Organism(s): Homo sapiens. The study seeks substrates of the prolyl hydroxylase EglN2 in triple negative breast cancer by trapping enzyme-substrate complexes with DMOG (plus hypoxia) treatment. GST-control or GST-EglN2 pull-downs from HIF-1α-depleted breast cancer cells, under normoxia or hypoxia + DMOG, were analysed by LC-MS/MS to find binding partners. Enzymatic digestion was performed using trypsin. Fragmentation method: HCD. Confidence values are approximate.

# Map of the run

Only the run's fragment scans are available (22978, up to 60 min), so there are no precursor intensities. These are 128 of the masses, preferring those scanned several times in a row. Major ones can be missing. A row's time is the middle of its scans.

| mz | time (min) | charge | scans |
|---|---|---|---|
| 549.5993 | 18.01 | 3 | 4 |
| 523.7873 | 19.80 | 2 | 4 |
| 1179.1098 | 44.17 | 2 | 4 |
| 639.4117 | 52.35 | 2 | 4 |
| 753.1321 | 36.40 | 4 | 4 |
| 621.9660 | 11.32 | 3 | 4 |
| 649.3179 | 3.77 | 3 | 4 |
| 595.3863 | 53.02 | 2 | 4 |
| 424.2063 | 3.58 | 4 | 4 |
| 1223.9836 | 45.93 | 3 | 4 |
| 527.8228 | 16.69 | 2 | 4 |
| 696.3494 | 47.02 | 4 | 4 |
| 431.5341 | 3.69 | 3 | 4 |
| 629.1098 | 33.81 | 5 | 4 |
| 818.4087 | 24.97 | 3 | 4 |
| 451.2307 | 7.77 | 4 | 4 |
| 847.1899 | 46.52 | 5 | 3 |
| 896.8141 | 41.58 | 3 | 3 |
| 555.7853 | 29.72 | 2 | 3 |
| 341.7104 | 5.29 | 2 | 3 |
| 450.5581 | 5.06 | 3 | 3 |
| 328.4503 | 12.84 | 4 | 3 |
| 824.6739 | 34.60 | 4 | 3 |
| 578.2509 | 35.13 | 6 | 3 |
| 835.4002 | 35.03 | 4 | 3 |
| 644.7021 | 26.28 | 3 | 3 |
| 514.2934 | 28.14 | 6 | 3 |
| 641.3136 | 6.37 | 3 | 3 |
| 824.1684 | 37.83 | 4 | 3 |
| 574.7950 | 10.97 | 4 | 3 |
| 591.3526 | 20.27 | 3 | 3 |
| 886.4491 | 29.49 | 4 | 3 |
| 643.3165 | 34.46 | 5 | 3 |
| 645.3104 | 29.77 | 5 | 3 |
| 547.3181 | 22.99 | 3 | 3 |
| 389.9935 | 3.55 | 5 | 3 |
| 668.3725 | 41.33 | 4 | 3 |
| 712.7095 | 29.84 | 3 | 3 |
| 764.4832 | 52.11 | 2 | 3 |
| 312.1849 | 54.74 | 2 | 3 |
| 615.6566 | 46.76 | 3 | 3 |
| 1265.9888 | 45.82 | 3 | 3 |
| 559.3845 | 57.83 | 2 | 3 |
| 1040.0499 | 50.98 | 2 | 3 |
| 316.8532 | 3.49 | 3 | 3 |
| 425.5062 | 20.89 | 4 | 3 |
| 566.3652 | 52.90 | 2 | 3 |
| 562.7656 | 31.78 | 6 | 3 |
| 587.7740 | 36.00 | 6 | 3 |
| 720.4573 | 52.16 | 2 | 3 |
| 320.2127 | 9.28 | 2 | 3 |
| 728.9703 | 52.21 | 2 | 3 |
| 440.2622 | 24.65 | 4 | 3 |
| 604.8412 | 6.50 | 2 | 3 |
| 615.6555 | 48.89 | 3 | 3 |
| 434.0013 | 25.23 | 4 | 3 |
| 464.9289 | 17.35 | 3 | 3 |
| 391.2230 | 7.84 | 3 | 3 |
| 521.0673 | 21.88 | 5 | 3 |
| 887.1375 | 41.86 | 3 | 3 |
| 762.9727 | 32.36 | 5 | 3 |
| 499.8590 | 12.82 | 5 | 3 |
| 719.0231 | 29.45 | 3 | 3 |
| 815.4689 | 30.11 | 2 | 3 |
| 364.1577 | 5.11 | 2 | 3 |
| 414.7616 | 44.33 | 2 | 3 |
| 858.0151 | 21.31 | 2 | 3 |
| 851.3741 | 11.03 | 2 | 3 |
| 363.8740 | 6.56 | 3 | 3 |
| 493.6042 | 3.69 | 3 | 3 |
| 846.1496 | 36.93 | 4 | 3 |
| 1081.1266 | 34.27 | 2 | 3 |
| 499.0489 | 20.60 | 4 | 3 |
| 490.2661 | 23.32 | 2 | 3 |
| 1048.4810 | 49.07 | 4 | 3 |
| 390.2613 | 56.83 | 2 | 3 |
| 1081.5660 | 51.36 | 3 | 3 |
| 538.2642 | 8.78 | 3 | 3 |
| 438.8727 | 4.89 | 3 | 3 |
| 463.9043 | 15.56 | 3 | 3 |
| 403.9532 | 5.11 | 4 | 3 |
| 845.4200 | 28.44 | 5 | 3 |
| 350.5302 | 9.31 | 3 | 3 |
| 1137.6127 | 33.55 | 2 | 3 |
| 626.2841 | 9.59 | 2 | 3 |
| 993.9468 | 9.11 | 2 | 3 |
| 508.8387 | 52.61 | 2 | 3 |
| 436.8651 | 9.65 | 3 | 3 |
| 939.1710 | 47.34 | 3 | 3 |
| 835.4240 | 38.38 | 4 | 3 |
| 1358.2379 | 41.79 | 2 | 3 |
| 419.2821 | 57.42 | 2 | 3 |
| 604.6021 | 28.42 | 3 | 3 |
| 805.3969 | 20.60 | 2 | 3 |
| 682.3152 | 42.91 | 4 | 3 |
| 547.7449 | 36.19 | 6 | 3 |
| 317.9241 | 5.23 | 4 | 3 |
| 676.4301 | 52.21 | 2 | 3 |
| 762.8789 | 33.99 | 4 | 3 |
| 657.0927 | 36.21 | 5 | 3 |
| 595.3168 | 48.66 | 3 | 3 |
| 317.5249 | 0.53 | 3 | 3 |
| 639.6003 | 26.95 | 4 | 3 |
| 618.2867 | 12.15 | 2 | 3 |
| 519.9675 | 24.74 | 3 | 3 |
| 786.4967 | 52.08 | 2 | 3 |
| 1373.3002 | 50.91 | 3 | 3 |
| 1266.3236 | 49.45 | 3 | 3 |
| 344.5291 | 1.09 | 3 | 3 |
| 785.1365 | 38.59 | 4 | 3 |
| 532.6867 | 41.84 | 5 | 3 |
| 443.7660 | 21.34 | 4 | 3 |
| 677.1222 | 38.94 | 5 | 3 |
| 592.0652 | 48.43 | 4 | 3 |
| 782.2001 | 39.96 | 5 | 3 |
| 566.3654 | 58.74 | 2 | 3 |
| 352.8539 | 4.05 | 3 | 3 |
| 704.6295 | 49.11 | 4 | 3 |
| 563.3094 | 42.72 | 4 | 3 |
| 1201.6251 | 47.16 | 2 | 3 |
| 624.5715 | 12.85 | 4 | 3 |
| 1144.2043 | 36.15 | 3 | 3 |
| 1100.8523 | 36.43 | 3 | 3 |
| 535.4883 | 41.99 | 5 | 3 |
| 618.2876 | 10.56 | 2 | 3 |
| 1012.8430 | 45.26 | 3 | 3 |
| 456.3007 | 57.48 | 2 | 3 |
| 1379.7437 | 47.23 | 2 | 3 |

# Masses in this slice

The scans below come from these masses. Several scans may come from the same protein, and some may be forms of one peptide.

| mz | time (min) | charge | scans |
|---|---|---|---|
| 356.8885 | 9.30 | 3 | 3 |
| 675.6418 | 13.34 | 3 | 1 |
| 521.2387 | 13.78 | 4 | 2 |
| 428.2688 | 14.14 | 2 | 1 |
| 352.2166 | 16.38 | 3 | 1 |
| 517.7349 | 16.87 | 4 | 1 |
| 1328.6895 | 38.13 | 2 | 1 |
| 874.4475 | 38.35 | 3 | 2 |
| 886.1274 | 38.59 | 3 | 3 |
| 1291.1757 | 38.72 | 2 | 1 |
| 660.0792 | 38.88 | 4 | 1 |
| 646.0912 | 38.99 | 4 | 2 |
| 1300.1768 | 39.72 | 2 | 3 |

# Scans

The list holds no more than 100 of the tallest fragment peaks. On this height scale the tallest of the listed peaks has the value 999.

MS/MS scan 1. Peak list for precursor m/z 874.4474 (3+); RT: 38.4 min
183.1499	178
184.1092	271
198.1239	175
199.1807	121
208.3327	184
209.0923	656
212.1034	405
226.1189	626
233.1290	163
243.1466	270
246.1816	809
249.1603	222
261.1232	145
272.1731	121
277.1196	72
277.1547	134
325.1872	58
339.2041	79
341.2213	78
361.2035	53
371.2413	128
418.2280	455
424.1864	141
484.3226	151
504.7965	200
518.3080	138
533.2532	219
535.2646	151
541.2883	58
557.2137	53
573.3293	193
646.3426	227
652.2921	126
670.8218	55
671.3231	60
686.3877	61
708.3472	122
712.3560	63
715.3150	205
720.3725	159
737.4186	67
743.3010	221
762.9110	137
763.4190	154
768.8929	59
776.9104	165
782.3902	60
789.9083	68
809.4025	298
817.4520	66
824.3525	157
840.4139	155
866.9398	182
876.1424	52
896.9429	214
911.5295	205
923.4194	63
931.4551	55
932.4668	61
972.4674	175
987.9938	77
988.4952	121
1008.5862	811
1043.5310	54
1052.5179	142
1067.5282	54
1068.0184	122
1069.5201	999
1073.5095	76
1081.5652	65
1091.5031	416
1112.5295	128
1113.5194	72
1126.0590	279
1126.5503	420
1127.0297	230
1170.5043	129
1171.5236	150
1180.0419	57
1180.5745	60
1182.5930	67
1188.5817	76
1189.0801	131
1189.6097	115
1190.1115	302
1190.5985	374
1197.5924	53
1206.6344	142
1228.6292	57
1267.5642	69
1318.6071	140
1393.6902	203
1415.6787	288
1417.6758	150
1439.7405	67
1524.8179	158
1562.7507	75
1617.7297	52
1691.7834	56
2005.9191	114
Best hit: NKKFELGLEFPNLPYYIDGDVK with a sodium ion in place of a proton (+21.982 Da); the site is not settled [probable]
Fragment annotation: 246.1816 [y2], 361.2035 [y3], 418.2280 [y4], 533.2532 [y5], 646.3426 [y6], 809.4025 [y7], 972.4674 [y8], 1069.5201 [y9], 535.2646 [y9++], 1182.5930 [y10], 1393.6902 [y12], 1691.7834 [y14], 931.4551 [y16++], 987.9938 [y17++], 1052.5179 [y18++], 1126.0590 [y19++], 1190.1115 [y20++], 243.1466 [b2], 371.2413 [b3], 518.3080 [b4], 817.4520 [b7], 1081.5652 [b9], 541.2883 [b9++], 1228.6292 [b10], 1439.7405 [b12], 720.3725 [b12++], 776.9104 [b13++], 988.4952 [b16++], 1188.5817 [b20++], 1043.5310 [y18-H2O++], 226.1189 [b2-NH3], 325.1872 [internal PNL], 424.1864 [internal PYY], 1189.0801 [b20++ 13C]

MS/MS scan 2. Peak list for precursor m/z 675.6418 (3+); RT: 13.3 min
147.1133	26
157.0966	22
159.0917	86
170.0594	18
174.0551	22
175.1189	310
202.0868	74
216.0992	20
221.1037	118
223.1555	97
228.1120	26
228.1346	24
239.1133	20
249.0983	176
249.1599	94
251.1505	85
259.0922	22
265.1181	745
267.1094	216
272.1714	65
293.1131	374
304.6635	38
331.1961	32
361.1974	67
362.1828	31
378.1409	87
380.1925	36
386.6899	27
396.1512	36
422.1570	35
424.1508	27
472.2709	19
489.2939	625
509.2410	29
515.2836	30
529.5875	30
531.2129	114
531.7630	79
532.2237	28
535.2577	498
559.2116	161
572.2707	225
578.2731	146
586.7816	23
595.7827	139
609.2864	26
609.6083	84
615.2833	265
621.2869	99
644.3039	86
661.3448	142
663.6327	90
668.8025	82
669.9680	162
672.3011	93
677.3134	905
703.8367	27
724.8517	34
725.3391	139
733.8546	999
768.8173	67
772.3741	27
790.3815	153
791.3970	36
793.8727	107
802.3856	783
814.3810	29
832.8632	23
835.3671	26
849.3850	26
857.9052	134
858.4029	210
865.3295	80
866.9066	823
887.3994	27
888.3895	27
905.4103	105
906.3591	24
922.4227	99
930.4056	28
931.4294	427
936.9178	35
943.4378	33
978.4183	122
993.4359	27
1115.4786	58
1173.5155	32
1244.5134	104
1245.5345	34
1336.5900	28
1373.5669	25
Best hit: YEEHLYERDEGDKWR [confident]
Fragment annotation: 175.1189 [y1], 361.1974 [y2], 489.2939 [y3], 661.3448 [y5], 790.3815 [y6], 905.4103 [y7], 595.7827 [y9++], 677.3134 [y10++], 733.8546 [y11++], 802.3856 [y12++], 535.2577 [y12+++], 866.9066 [y13++], 578.2731 [y13+++], 931.4294 [y14++], 621.2869 [y14+++], 293.1131 [b2], 422.1570 [b3], 559.2116 [b4], 672.3011 [b5], 835.3671 [b6], 768.8173 [b12++], 832.8632 [b13++], 472.2709 [y3-NH3], 772.3741 [y6-H2O], 386.6899 [y6-H2O++], 887.3994 [y7-H2O], 888.3895 [y7-NH3], 586.7816 [y9-H2O++], 1336.5900 [y10-NH3], 668.8025 [y10-NH3++], 724.8517 [y11-H2O++], 725.3391 [y11-NH3++], 793.8727 [y12-NH3++], 857.9052 [y13-H2O++], 922.4227 [y14-H2O++], 265.1181 [a2], 644.3039 [a5], 669.9680 [p-NH3+++], 223.1555 [internal HL-CO], 239.1133 [internal EH-CO], 249.0983 [internal EH-H2O], 251.1505 [internal HL], 259.0922 [internal EE], 267.1094 [internal EH], 362.1828 [internal EHL-H2O], 378.1409 [internal EEH-H2O], 380.1925 [internal EHL], 396.1512 [internal EEH], 159.0917 [immonium W], 858.4029 [y13-H2O++ 13C]

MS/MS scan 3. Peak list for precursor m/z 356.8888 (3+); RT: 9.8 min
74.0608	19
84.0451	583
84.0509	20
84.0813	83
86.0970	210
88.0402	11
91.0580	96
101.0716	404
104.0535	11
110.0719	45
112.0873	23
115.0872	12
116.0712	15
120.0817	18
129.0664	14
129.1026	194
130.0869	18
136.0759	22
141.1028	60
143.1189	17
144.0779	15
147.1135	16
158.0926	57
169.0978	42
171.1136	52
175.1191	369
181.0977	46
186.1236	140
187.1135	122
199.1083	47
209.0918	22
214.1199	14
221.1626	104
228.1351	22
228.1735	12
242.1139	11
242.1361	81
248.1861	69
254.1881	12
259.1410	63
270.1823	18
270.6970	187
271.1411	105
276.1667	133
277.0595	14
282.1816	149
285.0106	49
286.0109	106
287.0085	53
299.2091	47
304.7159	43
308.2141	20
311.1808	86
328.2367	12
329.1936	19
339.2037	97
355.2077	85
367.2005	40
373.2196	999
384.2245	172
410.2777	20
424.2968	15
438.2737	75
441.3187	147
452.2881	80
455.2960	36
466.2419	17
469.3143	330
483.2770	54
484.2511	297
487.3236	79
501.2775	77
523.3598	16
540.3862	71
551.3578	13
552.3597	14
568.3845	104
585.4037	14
Best hit: [+57.0215]-IKGLVQPTR [likely]; else IK[+57.0215]GLVQPTR [unlikely]
Too few site-determining ions to place the modification firmly.
Fragment annotation (top candidate): 175.1191 [y1], 276.1667 [y2], 373.2196 [y3], 187.1135 [y3++], 501.2775 [y4], 171.1136 [b1], 299.2091 [b2], 469.3143 [b4], 568.3845 [b5], 158.0926 [y1-NH3], 259.1410 [y2-NH3], 355.2077 [y3-H2O], 484.2511 [y4-NH3], 242.1361 [y4-H2O++], 282.1816 [b2-NH3], 141.1028 [b2-H2O++], 339.2037 [b3-NH3], 452.2881 [b4-NH3], 551.3578 [b5-NH3], 143.1189 [a1], 328.2367 [a3], 441.3187 [a4], 540.3862 [a5], 181.0977 [internal PT-H2O], 186.1236 [internal KG], 199.1083 [internal PT], 228.1351 [internal VQ], 270.1823 [internal GLV], 438.2737 [internal LVQP], 74.0608 [immonium T], 84.0451 [immonium Q-NH3], 84.0813 [immonium K-NH3], 86.0970 [immonium L/I], 101.0716 [immonium Q], 112.0873 [immonium R-NH3]

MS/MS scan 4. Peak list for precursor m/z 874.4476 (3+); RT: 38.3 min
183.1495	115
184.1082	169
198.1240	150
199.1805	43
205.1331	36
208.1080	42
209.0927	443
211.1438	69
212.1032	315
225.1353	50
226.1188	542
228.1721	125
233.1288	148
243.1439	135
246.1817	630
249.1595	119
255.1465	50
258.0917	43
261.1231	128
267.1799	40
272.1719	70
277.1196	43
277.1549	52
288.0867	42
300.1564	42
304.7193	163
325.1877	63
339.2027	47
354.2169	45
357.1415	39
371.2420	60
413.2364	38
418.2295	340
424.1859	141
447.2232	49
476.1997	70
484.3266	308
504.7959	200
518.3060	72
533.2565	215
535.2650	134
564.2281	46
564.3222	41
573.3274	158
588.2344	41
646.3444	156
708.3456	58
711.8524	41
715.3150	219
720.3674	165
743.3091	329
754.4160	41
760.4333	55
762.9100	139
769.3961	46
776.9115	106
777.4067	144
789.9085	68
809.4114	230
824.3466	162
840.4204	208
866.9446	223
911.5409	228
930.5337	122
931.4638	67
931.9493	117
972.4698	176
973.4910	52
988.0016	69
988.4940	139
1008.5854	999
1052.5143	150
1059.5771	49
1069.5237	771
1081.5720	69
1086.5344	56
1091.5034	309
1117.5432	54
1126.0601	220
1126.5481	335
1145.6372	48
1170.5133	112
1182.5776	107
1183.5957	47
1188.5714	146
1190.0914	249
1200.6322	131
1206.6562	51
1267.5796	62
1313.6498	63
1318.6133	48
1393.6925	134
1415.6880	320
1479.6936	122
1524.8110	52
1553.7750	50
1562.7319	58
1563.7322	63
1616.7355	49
Same neutral mass and time as scan 1, whose y9++, y10, y12, y16++, y17++, y18++, y19++ and y20++ are here too. So it is probably the same peptide, although on its own this scan gives no match.
Best hit: unidentified

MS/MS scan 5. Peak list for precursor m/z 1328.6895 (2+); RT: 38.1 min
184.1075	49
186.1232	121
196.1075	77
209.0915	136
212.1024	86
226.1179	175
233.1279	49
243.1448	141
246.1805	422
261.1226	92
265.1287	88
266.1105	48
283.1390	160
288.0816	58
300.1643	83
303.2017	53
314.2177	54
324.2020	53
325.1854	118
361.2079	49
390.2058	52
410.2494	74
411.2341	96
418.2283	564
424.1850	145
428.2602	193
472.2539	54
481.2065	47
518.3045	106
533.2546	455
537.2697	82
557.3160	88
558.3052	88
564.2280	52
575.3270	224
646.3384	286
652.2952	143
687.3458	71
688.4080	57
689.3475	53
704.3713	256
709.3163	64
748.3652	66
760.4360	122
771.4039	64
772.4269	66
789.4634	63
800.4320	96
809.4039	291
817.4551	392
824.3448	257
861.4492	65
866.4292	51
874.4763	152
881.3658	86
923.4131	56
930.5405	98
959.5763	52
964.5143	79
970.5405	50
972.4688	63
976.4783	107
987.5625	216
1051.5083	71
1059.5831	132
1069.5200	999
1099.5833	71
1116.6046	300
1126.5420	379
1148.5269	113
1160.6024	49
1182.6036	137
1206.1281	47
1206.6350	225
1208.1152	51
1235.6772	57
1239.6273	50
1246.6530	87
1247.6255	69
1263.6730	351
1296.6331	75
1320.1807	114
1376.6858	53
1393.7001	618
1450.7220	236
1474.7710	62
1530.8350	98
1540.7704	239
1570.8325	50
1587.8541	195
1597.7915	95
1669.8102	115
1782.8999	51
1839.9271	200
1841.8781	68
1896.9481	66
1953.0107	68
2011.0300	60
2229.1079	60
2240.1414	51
Best hit: NKK[+57.0215]FELGLEFPNLPYYIDGDVK [unlikely]; else [+57.0215]-NKKFELGLEFPNLPYYIDGDVK [unlikely]; else NK[+57.0215]KFELGLEFPNLPYYIDGDVK [unlikely]
Too few site-determining ions to place the modification firmly.
Fragment annotation (top candidate): 246.1805 [y2], 361.2079 [y3], 418.2283 [y4], 533.2546 [y5], 646.3384 [y6], 809.4039 [y7], 972.4688 [y8], 1069.5200 [y9], 1182.6036 [y10], 1393.7001 [y12], 1540.7704 [y13], 1669.8102 [y14], 1782.8999 [y15], 1839.9271 [y16], 1953.0107 [y17], 2229.1079 [y19], 243.1448 [b2], 428.2602 [b3], 575.3270 [b4], 704.3713 [b5], 817.4551 [b6], 874.4763 [b7], 987.5625 [b8], 1116.6046 [b9], 1263.6730 [b10], 1474.7710 [b12], 1587.8541 [b13], 2011.0300 [b16], 1051.5083 [y9-H2O], 1376.6858 [y12-NH3], 226.1179 [b2-NH3], 410.2494 [b3-H2O], 411.2341 [b3-NH3], 557.3160 [b4-H2O], 558.3052 [b4-NH3], 687.3458 [b5-NH3], 800.4320 [b6-NH3], 970.5405 [b8-NH3], 1099.5833 [b9-NH3], 1246.6530 [b10-NH3], 1570.8325 [b13-NH3], 789.4634 [a6], 1235.6772 [a10], 1320.1807 [p-NH3++], 184.1075 [internal PN-CO], 212.1024 [internal PN], 233.1279 [internal PY-CO], 261.1226 [internal PY], 288.0816 [internal DGD], 314.2177 [internal KK[+57.0215]], 325.1854 [internal PNL], 424.1850 [internal PYY], 472.2539 [internal FPNL], 537.2697 [internal LPYY], 652.2952 [internal PYYID], 709.3163 [internal PYYIDG], 748.3652 [internal PNLPYY]

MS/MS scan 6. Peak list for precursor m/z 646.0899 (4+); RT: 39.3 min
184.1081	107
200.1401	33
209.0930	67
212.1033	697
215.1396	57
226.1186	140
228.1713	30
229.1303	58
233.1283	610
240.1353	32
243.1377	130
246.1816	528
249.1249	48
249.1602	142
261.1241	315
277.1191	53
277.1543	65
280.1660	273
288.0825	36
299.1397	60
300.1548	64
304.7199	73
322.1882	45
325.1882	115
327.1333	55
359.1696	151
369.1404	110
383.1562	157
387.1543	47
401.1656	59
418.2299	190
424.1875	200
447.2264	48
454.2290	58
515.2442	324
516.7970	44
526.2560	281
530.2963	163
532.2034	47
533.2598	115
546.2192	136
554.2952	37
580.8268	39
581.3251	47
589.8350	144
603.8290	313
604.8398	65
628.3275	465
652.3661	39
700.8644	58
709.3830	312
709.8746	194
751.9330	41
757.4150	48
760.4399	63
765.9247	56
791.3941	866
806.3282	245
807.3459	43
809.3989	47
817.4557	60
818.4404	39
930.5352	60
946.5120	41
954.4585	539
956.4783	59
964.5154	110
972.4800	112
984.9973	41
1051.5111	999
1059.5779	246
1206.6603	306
Best hit: no reliable match

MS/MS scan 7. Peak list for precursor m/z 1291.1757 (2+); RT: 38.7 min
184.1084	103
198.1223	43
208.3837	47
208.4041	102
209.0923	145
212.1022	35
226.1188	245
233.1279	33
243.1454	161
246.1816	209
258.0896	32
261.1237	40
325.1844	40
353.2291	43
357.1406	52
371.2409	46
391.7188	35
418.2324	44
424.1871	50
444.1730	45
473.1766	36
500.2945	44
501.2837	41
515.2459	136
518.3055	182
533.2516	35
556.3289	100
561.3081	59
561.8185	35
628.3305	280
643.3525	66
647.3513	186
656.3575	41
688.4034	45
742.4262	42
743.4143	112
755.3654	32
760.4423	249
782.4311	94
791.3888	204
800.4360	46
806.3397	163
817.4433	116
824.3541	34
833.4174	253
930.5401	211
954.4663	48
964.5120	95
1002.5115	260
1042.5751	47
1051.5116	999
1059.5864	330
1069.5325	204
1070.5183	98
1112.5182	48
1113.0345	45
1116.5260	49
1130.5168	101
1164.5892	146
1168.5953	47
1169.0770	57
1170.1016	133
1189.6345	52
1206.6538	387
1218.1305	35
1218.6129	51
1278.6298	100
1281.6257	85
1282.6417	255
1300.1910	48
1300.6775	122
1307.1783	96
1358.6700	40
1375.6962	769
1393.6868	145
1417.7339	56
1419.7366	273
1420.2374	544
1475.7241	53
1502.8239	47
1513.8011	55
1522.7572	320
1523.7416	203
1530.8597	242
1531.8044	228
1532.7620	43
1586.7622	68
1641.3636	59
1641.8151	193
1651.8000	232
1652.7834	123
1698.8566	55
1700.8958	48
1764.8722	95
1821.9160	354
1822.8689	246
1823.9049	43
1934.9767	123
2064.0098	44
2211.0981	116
Against scan 1, the neutral mass is about 39.98 Da lighter. Shared peaks include scan 1's b2, b3, b4, b7, y2 and y4. Moved by the same mass, divided by the ion's charge: scan 1's b20++ to 1168.5953, y14 to 1651.8000, y20++ to 1170.1016.
Best hit: NKKFELGLEFPNLPYYID[-18.0106]GDVK [probable]
Fragment annotation: 246.1816 [y2], 418.2324 [y4], 515.2459 [y5], 628.3305 [y6], 791.3888 [y7], 954.4663 [y8], 1051.5116 [y9], 1164.5892 [y10], 1278.6298 [y11], 1375.6962 [y12], 1522.7572 [y13], 1651.8000 [y14], 1764.8722 [y15], 1821.9160 [y16], 1934.9767 [y17], 2064.0098 [y18], 2211.0981 [y19], 1170.1016 [y20++], 243.1454 [b2], 371.2409 [b3], 518.3055 [b4], 647.3513 [b5], 760.4423 [b6], 817.4433 [b7], 930.5401 [b8], 1059.5864 [b9], 1206.6538 [b10], 1417.7339 [b12], 1530.8597 [b13], 1168.5953 [b20++], 1218.1305 [b21++], 1358.6700 [y12-NH3], 226.1188 [b2-NH3], 353.2291 [b3-H2O], 500.2945 [b4-H2O], 501.2837 [b4-NH3], 742.4262 [b6-H2O], 743.4143 [b6-NH3], 800.4360 [b7-NH3], 1042.5751 [b9-NH3], 1189.6345 [b10-NH3], 643.3525 [b11-H2O++], 1513.8011 [b13-NH3], 1282.6417 [p-NH3++], 184.1084 [internal PN-CO], 212.1022 [internal PN], 233.1279 [internal PY-CO], 261.1237 [internal PY], 325.1844 [internal PNL], 424.1871 [internal PYY]

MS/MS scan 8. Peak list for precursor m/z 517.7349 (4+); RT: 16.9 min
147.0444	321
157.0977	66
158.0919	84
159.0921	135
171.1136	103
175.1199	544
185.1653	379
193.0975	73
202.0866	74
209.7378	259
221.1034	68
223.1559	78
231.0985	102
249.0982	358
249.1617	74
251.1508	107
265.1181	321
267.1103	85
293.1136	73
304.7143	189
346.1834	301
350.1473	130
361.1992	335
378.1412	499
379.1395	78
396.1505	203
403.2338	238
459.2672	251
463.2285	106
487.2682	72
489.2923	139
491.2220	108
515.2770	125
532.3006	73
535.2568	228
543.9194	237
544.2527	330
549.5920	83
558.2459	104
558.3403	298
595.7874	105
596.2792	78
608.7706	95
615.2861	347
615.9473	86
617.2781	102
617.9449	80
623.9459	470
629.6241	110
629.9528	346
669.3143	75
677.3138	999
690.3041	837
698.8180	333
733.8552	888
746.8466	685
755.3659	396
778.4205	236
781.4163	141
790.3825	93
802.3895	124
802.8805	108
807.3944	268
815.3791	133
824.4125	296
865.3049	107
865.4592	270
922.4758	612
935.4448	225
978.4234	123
Best hit: no peptide assigned

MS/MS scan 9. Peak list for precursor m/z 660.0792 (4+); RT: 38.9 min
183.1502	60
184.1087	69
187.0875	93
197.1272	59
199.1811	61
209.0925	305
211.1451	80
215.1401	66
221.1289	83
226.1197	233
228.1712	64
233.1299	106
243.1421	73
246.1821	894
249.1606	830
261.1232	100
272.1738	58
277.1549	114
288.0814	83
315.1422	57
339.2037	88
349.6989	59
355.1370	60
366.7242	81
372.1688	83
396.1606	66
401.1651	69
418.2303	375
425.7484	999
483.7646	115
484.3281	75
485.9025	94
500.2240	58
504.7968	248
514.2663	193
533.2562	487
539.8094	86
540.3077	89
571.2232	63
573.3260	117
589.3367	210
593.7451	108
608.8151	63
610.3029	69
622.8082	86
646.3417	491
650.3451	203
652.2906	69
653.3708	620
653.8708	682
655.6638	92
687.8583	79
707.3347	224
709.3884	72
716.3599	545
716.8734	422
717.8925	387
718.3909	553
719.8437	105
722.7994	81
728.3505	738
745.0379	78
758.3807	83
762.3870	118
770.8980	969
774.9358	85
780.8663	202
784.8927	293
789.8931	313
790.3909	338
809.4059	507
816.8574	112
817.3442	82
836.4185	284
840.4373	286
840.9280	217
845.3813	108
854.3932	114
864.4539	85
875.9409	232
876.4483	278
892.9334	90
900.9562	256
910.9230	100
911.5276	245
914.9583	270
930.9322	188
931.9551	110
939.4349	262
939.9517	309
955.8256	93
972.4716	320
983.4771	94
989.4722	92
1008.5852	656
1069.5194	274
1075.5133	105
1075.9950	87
Relative to scan 1, this peptide measures about 15.97 Da heavier. Shared peaks include scan 1's b2, y2, y4, y5, y6, y7, y8 and y9. Shifted by that mass, divided by the ion's charge: that scan's b12++ to 728.3505, b13++ to 784.8927, y16++ to 939.4349.
Best hit: NKKFELGLEFPNLPYYIDGDVK and a calcium ion in place of two protons (+37.947 Da), position not fixed by the fragments [probable]
Fragment annotation: 246.1821 [y2], 418.2303 [y4], 533.2562 [y5], 646.3417 [y6], 809.4059 [y7], 972.4716 [y8], 1069.5194 [y9], 854.3932 [y14++], 910.9230 [y15++], 939.4349 [y16++], 243.1421 [b2], 622.8082 [b10++], 728.3505 [b12++], 485.9025 [b12+++], 784.8927 [b13++], 914.9583 [b15++], 610.3029 [b15+++], 228.1712 [y2-H2O], 845.3813 [y14-H2O++], 930.9322 [y16-NH3++], 226.1197 [b2-NH3], 719.8437 [b12-NH3++], 288.0814 [internal DGD], 401.1651 [internal IDGD]

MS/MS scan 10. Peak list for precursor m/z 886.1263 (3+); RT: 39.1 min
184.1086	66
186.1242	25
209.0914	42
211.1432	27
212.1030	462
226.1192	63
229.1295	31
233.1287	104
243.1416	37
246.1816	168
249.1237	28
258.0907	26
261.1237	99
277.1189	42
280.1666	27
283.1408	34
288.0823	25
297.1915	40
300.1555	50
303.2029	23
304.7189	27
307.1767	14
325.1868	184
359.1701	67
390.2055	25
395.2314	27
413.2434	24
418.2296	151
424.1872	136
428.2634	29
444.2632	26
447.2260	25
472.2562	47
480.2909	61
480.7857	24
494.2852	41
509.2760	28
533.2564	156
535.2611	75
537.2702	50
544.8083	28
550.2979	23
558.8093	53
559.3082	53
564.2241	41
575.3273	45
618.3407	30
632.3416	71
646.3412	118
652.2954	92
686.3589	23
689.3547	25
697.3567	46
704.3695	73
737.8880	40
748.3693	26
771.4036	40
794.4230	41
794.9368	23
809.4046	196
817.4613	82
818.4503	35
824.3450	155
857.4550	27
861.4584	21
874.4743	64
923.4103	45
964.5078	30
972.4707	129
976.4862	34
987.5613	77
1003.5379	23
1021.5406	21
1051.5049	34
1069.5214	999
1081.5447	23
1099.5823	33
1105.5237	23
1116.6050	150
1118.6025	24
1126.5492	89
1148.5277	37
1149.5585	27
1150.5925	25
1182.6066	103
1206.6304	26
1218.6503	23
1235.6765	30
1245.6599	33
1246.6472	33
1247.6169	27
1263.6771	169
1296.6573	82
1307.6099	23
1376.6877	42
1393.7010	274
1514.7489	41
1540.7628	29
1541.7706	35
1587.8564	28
Best hit: NKK[+57.0215]FELGLEFPNLPYYIDGDVK [unlikely]; else [+57.0215]-NKKFELGLEFPNLPYYIDGDVK [unlikely]; else NK[+57.0215]KFELGLEFPNLPYYIDGDVK [unlikely]
Too few site-determining ions to place the modification firmly.
Fragment annotation (top candidate): 246.1816 [y2], 418.2296 [y4], 533.2564 [y5], 646.3412 [y6], 809.4046 [y7], 972.4707 [y8], 1069.5214 [y9], 535.2611 [y9++], 1182.6066 [y10], 1296.6573 [y11], 1393.7010 [y12], 697.3567 [y12++], 1540.7628 [y13], 243.1416 [b2], 428.2634 [b3], 575.3273 [b4], 704.3695 [b5], 817.4613 [b6], 874.4743 [b7], 987.5613 [b8], 494.2852 [b8++], 1116.6050 [b9], 558.8093 [b9++], 1263.6771 [b10], 632.3416 [b10++], 737.8880 [b12++], 1587.8564 [b13], 794.4230 [b13++], 1051.5049 [y9-H2O], 1376.6877 [y12-NH3], 226.1192 [b2-NH3], 686.3589 [b5-H2O], 857.4550 [b7-NH3], 1099.5823 [b9-NH3], 550.2979 [b9-NH3++], 1245.6599 [b10-H2O], 1246.6472 [b10-NH3], 1235.6765 [a10], 184.1086 [internal PN-CO], 211.1432 [internal LP], 212.1030 [internal PN], 233.1287 [internal PY-CO], 249.1237 [internal FE-CO], 261.1237 [internal PY], 277.1189 [internal FE], 288.0823 [internal DGD], 300.1555 [internal ELG], 325.1868 [internal PNL], 359.1701 [internal FPN], 390.2055 [internal FEL], 424.1872 [internal PYY], 447.2260 [internal FELG], 472.2562 [internal FPNL], 537.2702 [internal LPYY], 652.2954 [internal PYYID], 748.3693 [internal PNLPYY], 559.3082 [b9++ 13C], 1541.7706 [y13 13C]

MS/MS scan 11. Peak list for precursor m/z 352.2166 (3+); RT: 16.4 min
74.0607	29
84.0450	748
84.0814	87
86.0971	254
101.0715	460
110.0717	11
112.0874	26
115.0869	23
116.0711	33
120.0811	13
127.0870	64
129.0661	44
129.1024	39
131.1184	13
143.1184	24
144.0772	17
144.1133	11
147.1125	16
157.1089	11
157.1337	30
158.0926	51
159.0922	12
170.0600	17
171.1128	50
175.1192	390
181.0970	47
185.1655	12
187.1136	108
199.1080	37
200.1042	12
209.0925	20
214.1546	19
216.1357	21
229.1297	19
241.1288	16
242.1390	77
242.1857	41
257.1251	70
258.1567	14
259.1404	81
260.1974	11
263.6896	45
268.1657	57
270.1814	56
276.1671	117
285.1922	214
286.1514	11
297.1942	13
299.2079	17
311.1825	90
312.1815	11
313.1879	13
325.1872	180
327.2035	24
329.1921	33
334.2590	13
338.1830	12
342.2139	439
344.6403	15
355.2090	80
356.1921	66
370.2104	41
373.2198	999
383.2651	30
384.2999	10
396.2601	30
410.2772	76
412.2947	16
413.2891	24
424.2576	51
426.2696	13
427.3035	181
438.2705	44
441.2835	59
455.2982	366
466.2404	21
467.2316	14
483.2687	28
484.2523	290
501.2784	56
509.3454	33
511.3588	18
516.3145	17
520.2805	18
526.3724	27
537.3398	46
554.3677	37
Best hit: [+43.0058]-IKGLVQPTR [probable]; else IK[+43.0058]GLVQPTR [unlikely]
Too few site-determining ions to place the modification firmly.
Fragment annotation (top candidate): 175.1192 [y1], 276.1671 [y2], 373.2198 [y3], 187.1136 [y3++], 501.2784 [y4], 285.1922 [b2], 342.2139 [b3], 455.2982 [b4], 554.3677 [b5], 157.1089 [y1-H2O], 158.0926 [y1-NH3], 258.1567 [y2-H2O], 259.1404 [y2-NH3], 355.2090 [y3-H2O], 356.1921 [y3-NH3], 483.2687 [y4-H2O], 484.2523 [y4-NH3], 242.1390 [y4-H2O++], 268.1657 [b2-NH3], 325.1872 [b3-NH3], 438.2705 [b4-NH3], 537.3398 [b5-NH3], 129.1024 [a1], 427.3035 [a4], 526.3724 [a5], 143.1184 [internal GL-CO], 171.1128 [internal GL], 181.0970 [internal PT-H2O], 199.1080 [internal PT], 270.1814 [internal GLV], 299.2079 [internal KGL], 74.0607 [immonium T], 84.0450 [immonium Q-NH3], 84.0814 [immonium K-NH3], 86.0971 [immonium L/I], 101.0715 [immonium Q], 112.0874 [immonium R-NH3]

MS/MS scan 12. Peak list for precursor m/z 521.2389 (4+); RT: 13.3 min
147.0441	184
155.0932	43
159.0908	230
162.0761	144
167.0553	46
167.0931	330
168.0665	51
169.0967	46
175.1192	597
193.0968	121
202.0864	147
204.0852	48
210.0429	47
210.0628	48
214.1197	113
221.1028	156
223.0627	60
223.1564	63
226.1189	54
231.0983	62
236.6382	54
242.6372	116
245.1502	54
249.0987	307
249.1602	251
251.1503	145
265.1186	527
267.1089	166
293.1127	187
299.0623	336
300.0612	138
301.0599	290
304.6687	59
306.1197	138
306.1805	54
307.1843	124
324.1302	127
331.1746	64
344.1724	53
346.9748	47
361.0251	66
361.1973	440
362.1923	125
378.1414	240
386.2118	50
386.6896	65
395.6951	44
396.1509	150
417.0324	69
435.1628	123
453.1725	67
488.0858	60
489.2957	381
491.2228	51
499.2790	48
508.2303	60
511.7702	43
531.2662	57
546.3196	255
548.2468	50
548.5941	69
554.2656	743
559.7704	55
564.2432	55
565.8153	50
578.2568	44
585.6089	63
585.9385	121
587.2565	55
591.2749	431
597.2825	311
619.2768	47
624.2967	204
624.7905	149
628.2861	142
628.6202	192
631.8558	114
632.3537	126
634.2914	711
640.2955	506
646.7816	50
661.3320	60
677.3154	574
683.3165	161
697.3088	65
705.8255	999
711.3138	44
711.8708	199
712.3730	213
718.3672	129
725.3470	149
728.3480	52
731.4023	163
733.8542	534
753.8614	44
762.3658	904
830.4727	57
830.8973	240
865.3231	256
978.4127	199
Best hit: YEEHLYERD[+57.0215]EGDKWR [possible]; else YEEHLYERDEGD[+57.0215]KWR [unlikely]; else YEEHLYE[+57.0215]RDEGDKWR [unlikely]
Too few site-determining ions to place the modification firmly.
Fragment annotation (top candidate): 175.1192 [y1], 361.1973 [y2], 489.2957 [y3], 245.1502 [y3++], 331.1746 [y5++], 395.6951 [y6++], 559.7704 [y8++], 624.2967 [y9++], 705.8255 [y10++], 762.3658 [y11++], 830.8973 [y12++], 554.2656 [y12+++], 597.2825 [y13+++], 640.2955 [y14+++], 293.1127 [b2], 646.7816 [b9++], 344.1724 [y2-NH3], 236.6382 [y3-NH3++], 386.6896 [y6-H2O++], 697.3088 [y10-NH3++], 753.8614 [y11-NH3++], 265.1186 [a2], 378.1414 [internal EEH-H2O], 396.1509 [internal EEH], 159.0908 [immonium W]

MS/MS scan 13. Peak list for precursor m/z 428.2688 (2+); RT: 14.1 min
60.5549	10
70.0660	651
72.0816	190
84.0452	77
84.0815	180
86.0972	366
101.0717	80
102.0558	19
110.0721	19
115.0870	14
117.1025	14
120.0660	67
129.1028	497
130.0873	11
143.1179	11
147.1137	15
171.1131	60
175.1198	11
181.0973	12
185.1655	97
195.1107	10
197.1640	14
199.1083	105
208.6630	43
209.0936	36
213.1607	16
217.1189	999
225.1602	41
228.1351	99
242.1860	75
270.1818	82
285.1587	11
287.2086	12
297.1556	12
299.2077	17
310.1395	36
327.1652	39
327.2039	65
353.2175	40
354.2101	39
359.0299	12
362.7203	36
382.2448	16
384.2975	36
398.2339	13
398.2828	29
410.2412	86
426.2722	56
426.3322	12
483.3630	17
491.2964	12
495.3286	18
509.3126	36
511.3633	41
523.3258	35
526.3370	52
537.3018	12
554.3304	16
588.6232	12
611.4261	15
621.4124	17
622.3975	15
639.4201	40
Best hit: IKGLVQPT [probable]
Fragment annotation: 120.0660 [y1], 217.1189 [y2], 242.1860 [b2], 299.2077 [b3], 511.3633 [b5], 639.4201 [b6], 102.0558 [y1-H2O], 199.1083 [y2-H2O], 327.1652 [y3-H2O], 362.7203 [y7-H2O++], 225.1602 [b2-NH3], 621.4124 [b6-H2O], 622.3975 [b6-NH3], 483.3630 [a5], 611.4261 [a6], 143.1179 [internal GL-CO], 171.1131 [internal GL], 185.1655 [internal LV-CO], 213.1607 [internal LV], 228.1351 [internal VQ], 270.1818 [internal GLV], 70.0660 [immonium P], 72.0816 [immonium V], 84.0452 [immonium Q-NH3], 84.0815 [immonium K-NH3], 86.0972 [immonium L/I], 101.0717 [immonium Q]

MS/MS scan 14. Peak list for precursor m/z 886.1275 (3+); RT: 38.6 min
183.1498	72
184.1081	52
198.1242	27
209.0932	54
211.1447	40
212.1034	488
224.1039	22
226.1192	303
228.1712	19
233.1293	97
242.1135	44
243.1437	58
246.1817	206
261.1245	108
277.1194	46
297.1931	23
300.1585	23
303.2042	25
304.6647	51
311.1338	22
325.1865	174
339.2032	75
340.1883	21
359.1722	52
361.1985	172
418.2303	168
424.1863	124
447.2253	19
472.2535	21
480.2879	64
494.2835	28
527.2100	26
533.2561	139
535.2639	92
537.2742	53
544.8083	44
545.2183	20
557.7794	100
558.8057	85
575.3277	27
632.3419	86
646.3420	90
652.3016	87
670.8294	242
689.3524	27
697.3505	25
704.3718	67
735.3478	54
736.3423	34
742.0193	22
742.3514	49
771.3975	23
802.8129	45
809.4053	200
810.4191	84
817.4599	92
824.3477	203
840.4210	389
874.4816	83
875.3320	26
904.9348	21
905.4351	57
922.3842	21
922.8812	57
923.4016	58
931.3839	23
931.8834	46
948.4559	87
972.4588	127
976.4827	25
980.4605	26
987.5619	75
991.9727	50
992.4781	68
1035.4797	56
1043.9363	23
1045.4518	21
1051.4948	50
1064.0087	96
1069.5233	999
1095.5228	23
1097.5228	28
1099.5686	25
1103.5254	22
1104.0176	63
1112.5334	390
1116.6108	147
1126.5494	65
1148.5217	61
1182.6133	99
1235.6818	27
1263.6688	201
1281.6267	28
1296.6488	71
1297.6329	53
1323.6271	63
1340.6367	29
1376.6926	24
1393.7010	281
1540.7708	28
Against scan 9, this peptide measures about 19.07 Da heavier. The peaks in common include scan 9's b2, y2, y4, y5, y6, y7, y8 and y9. Moved by the same mass, divided by the ion's charge: that scan's b10++ to 632.3419.
Best hit: NKK[+57.0215]FELGLEFPNLPYYIDGDVK [likely]
Fragment annotation: 246.1817 [y2], 418.2303 [y4], 533.2561 [y5], 646.3420 [y6], 809.4053 [y7], 972.4588 [y8], 1069.5233 [y9], 535.2639 [y9++], 1182.6133 [y10], 1296.6488 [y11], 1393.7010 [y12], 697.3505 [y12++], 1540.7708 [y13], 243.1437 [b2], 575.3277 [b4], 704.3718 [b5], 817.4599 [b6], 874.4816 [b7], 987.5619 [b8], 494.2835 [b8++], 1116.6108 [b9], 558.8057 [b9++], 1263.6688 [b10], 632.3419 [b10++], 228.1712 [y2-H2O], 226.1192 [b2-NH3], 1099.5686 [b9-NH3], 1235.6818 [a10], 183.1498 [internal LP-CO], 184.1081 [internal PN-CO], 211.1447 [internal LP], 212.1034 [internal PN], 233.1293 [internal PY-CO], 261.1245 [internal PY], 277.1194 [internal FE], 300.1585 [internal ELG], 325.1865 [internal PNL], 359.1722 [internal FPN], 424.1863 [internal PYY], 447.2253 [internal FELG], 472.2535 [internal FPNL], 537.2742 [internal LPYY], 652.3016 [internal PYYID]

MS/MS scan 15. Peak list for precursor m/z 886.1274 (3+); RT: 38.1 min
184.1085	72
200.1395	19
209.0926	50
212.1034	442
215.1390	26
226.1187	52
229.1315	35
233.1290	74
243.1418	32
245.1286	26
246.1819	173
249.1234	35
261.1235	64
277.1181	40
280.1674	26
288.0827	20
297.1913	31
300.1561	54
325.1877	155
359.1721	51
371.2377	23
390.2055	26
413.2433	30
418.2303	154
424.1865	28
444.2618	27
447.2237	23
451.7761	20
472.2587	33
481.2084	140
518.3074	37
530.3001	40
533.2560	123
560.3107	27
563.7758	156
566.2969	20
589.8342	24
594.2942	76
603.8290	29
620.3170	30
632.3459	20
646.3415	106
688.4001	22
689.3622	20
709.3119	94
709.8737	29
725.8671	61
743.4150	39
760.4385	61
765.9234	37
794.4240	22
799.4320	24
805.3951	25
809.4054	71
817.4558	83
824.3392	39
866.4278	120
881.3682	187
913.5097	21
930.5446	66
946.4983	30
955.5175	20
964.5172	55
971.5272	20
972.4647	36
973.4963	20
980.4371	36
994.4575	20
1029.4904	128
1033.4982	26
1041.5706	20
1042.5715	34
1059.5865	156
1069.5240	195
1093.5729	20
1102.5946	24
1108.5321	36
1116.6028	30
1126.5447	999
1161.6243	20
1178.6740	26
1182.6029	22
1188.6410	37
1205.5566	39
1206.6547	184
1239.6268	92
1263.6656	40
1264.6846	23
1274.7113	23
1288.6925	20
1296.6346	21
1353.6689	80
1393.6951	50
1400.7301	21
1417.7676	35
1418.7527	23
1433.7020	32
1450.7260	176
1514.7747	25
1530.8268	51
Best hit: no reliable match

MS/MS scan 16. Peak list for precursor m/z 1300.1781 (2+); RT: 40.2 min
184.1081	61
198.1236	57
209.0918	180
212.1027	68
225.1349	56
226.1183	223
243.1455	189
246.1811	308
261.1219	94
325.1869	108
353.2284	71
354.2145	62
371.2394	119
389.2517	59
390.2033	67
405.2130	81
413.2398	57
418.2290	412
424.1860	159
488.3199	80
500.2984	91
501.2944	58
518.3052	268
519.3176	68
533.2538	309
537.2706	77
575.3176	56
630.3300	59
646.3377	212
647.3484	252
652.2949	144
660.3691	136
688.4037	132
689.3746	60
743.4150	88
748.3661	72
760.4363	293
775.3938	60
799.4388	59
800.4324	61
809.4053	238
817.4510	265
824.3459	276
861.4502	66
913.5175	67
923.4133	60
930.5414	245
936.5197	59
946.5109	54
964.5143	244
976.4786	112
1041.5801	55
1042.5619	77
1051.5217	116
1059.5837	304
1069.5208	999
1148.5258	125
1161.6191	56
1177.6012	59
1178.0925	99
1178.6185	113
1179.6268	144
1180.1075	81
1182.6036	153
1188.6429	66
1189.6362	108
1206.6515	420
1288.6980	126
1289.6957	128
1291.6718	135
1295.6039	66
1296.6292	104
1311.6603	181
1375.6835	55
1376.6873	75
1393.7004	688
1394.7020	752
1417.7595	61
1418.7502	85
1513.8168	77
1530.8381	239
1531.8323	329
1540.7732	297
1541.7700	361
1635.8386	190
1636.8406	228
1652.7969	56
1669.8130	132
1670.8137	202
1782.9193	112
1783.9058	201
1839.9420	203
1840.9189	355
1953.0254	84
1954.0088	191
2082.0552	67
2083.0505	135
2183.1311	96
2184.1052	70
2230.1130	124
Against scan 7, this peptide measures about 18.00 Da heavier. Recurring here: scan 7's b7, b8, b9, b10, b12, b13, y2 and y4. Moved by the same mass, divided by the ion's charge: scan 7's b20++ to 1177.6012, y5 to 533.2538, y6 to 646.3377, y7 to 809.4053, y9 to 1069.5208.
Best hit: NKKFELGLEFPNLPYYIDGDVK [confident]
Fragment annotation: 246.1811 [y2], 418.2290 [y4], 533.2538 [y5], 646.3377 [y6], 809.4053 [y7], 1069.5208 [y9], 1182.6036 [y10], 1296.6292 [y11], 1393.7004 [y12], 1540.7732 [y13], 1669.8130 [y14], 1782.9193 [y15], 1839.9420 [y16], 1953.0254 [y17], 2082.0552 [y18], 243.1455 [b2], 371.2394 [b3], 518.3052 [b4], 647.3484 [b5], 760.4363 [b6], 817.4510 [b7], 930.5414 [b8], 1059.5837 [b9], 1206.6515 [b10], 1417.7595 [b12], 1530.8381 [b13], 1954.0088 [b16], 1177.6012 [b20++], 1051.5217 [y9-H2O], 1375.6835 [y12-H2O], 1376.6873 [y12-NH3], 1652.7969 [y14-NH3], 225.1349 [b2-H2O], 226.1183 [b2-NH3], 353.2284 [b3-H2O], 354.2145 [b3-NH3], 500.2984 [b4-H2O], 630.3300 [b5-NH3], 743.4150 [b6-NH3], 799.4388 [b7-H2O], 800.4324 [b7-NH3], 913.5175 [b8-NH3], 1041.5801 [b9-H2O], 1042.5619 [b9-NH3], 1188.6429 [b10-H2O], 1189.6362 [b10-NH3], 1513.8168 [b13-NH3], 1291.6718 [p-NH3++], 184.1081 [internal PN-CO], 212.1027 [internal PN], 261.1219 [internal PY], 325.1869 [internal PNL], 390.2033 [internal FEL], 405.2130 [internal KFE], 413.2398 [internal ELGL], 424.1860 [internal PYY], 537.2706 [internal LPYY], 652.2949 [internal PYYID], 748.3661 [internal PNLPYY], 1178.0925 [b20++ 13C], 1394.7020 [y12 13C], 1531.8323 [b13 13C], 1541.7700 [y13 13C], 1670.8137 [y14 13C], 2083.0505 [y18 13C]

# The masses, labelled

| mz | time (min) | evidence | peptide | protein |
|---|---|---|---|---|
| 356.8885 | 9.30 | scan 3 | [+57.0215]-IKGLVQPTR (site uncertain) | Glutathione S-transferase class-mu 26 kDa isozyme (P08515) |
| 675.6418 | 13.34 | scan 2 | YEEHLYERDEGDKWR | Glutathione S-transferase class-mu 26 kDa isozyme (P08515) |
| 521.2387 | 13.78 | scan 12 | YEEHLYERD[+57.0215]EGDKWR (only a guess) | Glutathione S-transferase class-mu 26 kDa isozyme (P08515), if the peptide is right |
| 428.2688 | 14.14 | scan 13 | IKGLVQPT | Glutathione S-transferase class-mu 26 kDa isozyme (P08515) |
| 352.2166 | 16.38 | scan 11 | [+43.0058]-IKGLVQPTR (site uncertain) | Glutathione S-transferase class-mu 26 kDa isozyme (P08515) |
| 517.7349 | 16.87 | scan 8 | unknown | - |
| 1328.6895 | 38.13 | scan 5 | NKK[+57.0215]FELGLEFPNLPYYIDGDVK (only a guess) | Glutathione S-transferase class-mu 26 kDa isozyme (P08515), if the peptide is right |
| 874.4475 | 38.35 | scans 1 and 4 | NKKFELGLEFPNLPYYIDGDVK + a sodium ion in place of a proton (+21.982 Da) (site open) | Glutathione S-transferase class-mu 26 kDa isozyme (P08515) |
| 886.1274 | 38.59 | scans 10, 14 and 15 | NKK[+57.0215]FELGLEFPNLPYYIDGDVK (uncertain) | Glutathione S-transferase class-mu 26 kDa isozyme (P08515), if the peptide is right |
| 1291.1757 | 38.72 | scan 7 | NKKFELGLEFPNLPYYID[-18.0106]GDVK | Glutathione S-transferase class-mu 26 kDa isozyme (P08515) |
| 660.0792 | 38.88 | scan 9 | NKKFELGLEFPNLPYYIDGDVK and a calcium ion in place of two protons (+37.947 Da), position not fixed by the fragments | Glutathione S-transferase class-mu 26 kDa isozyme (P08515) |
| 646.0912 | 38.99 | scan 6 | unknown | - |
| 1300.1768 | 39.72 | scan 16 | NKKFELGLEFPNLPYYIDGDVK | Glutathione S-transferase class-mu 26 kDa isozyme (P08515) |

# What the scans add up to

- Scans 1, 2, 3, 7, 9, 11, 13 and 16: 4 peptides of Glutathione S-transferase class-mu 26 kDa isozyme (P08515, Schistosoma japonicum). These scans cover residues 10-18 and 28-64 of its 218 residues. Scans 5, 10, 12 and 14 may belong here too.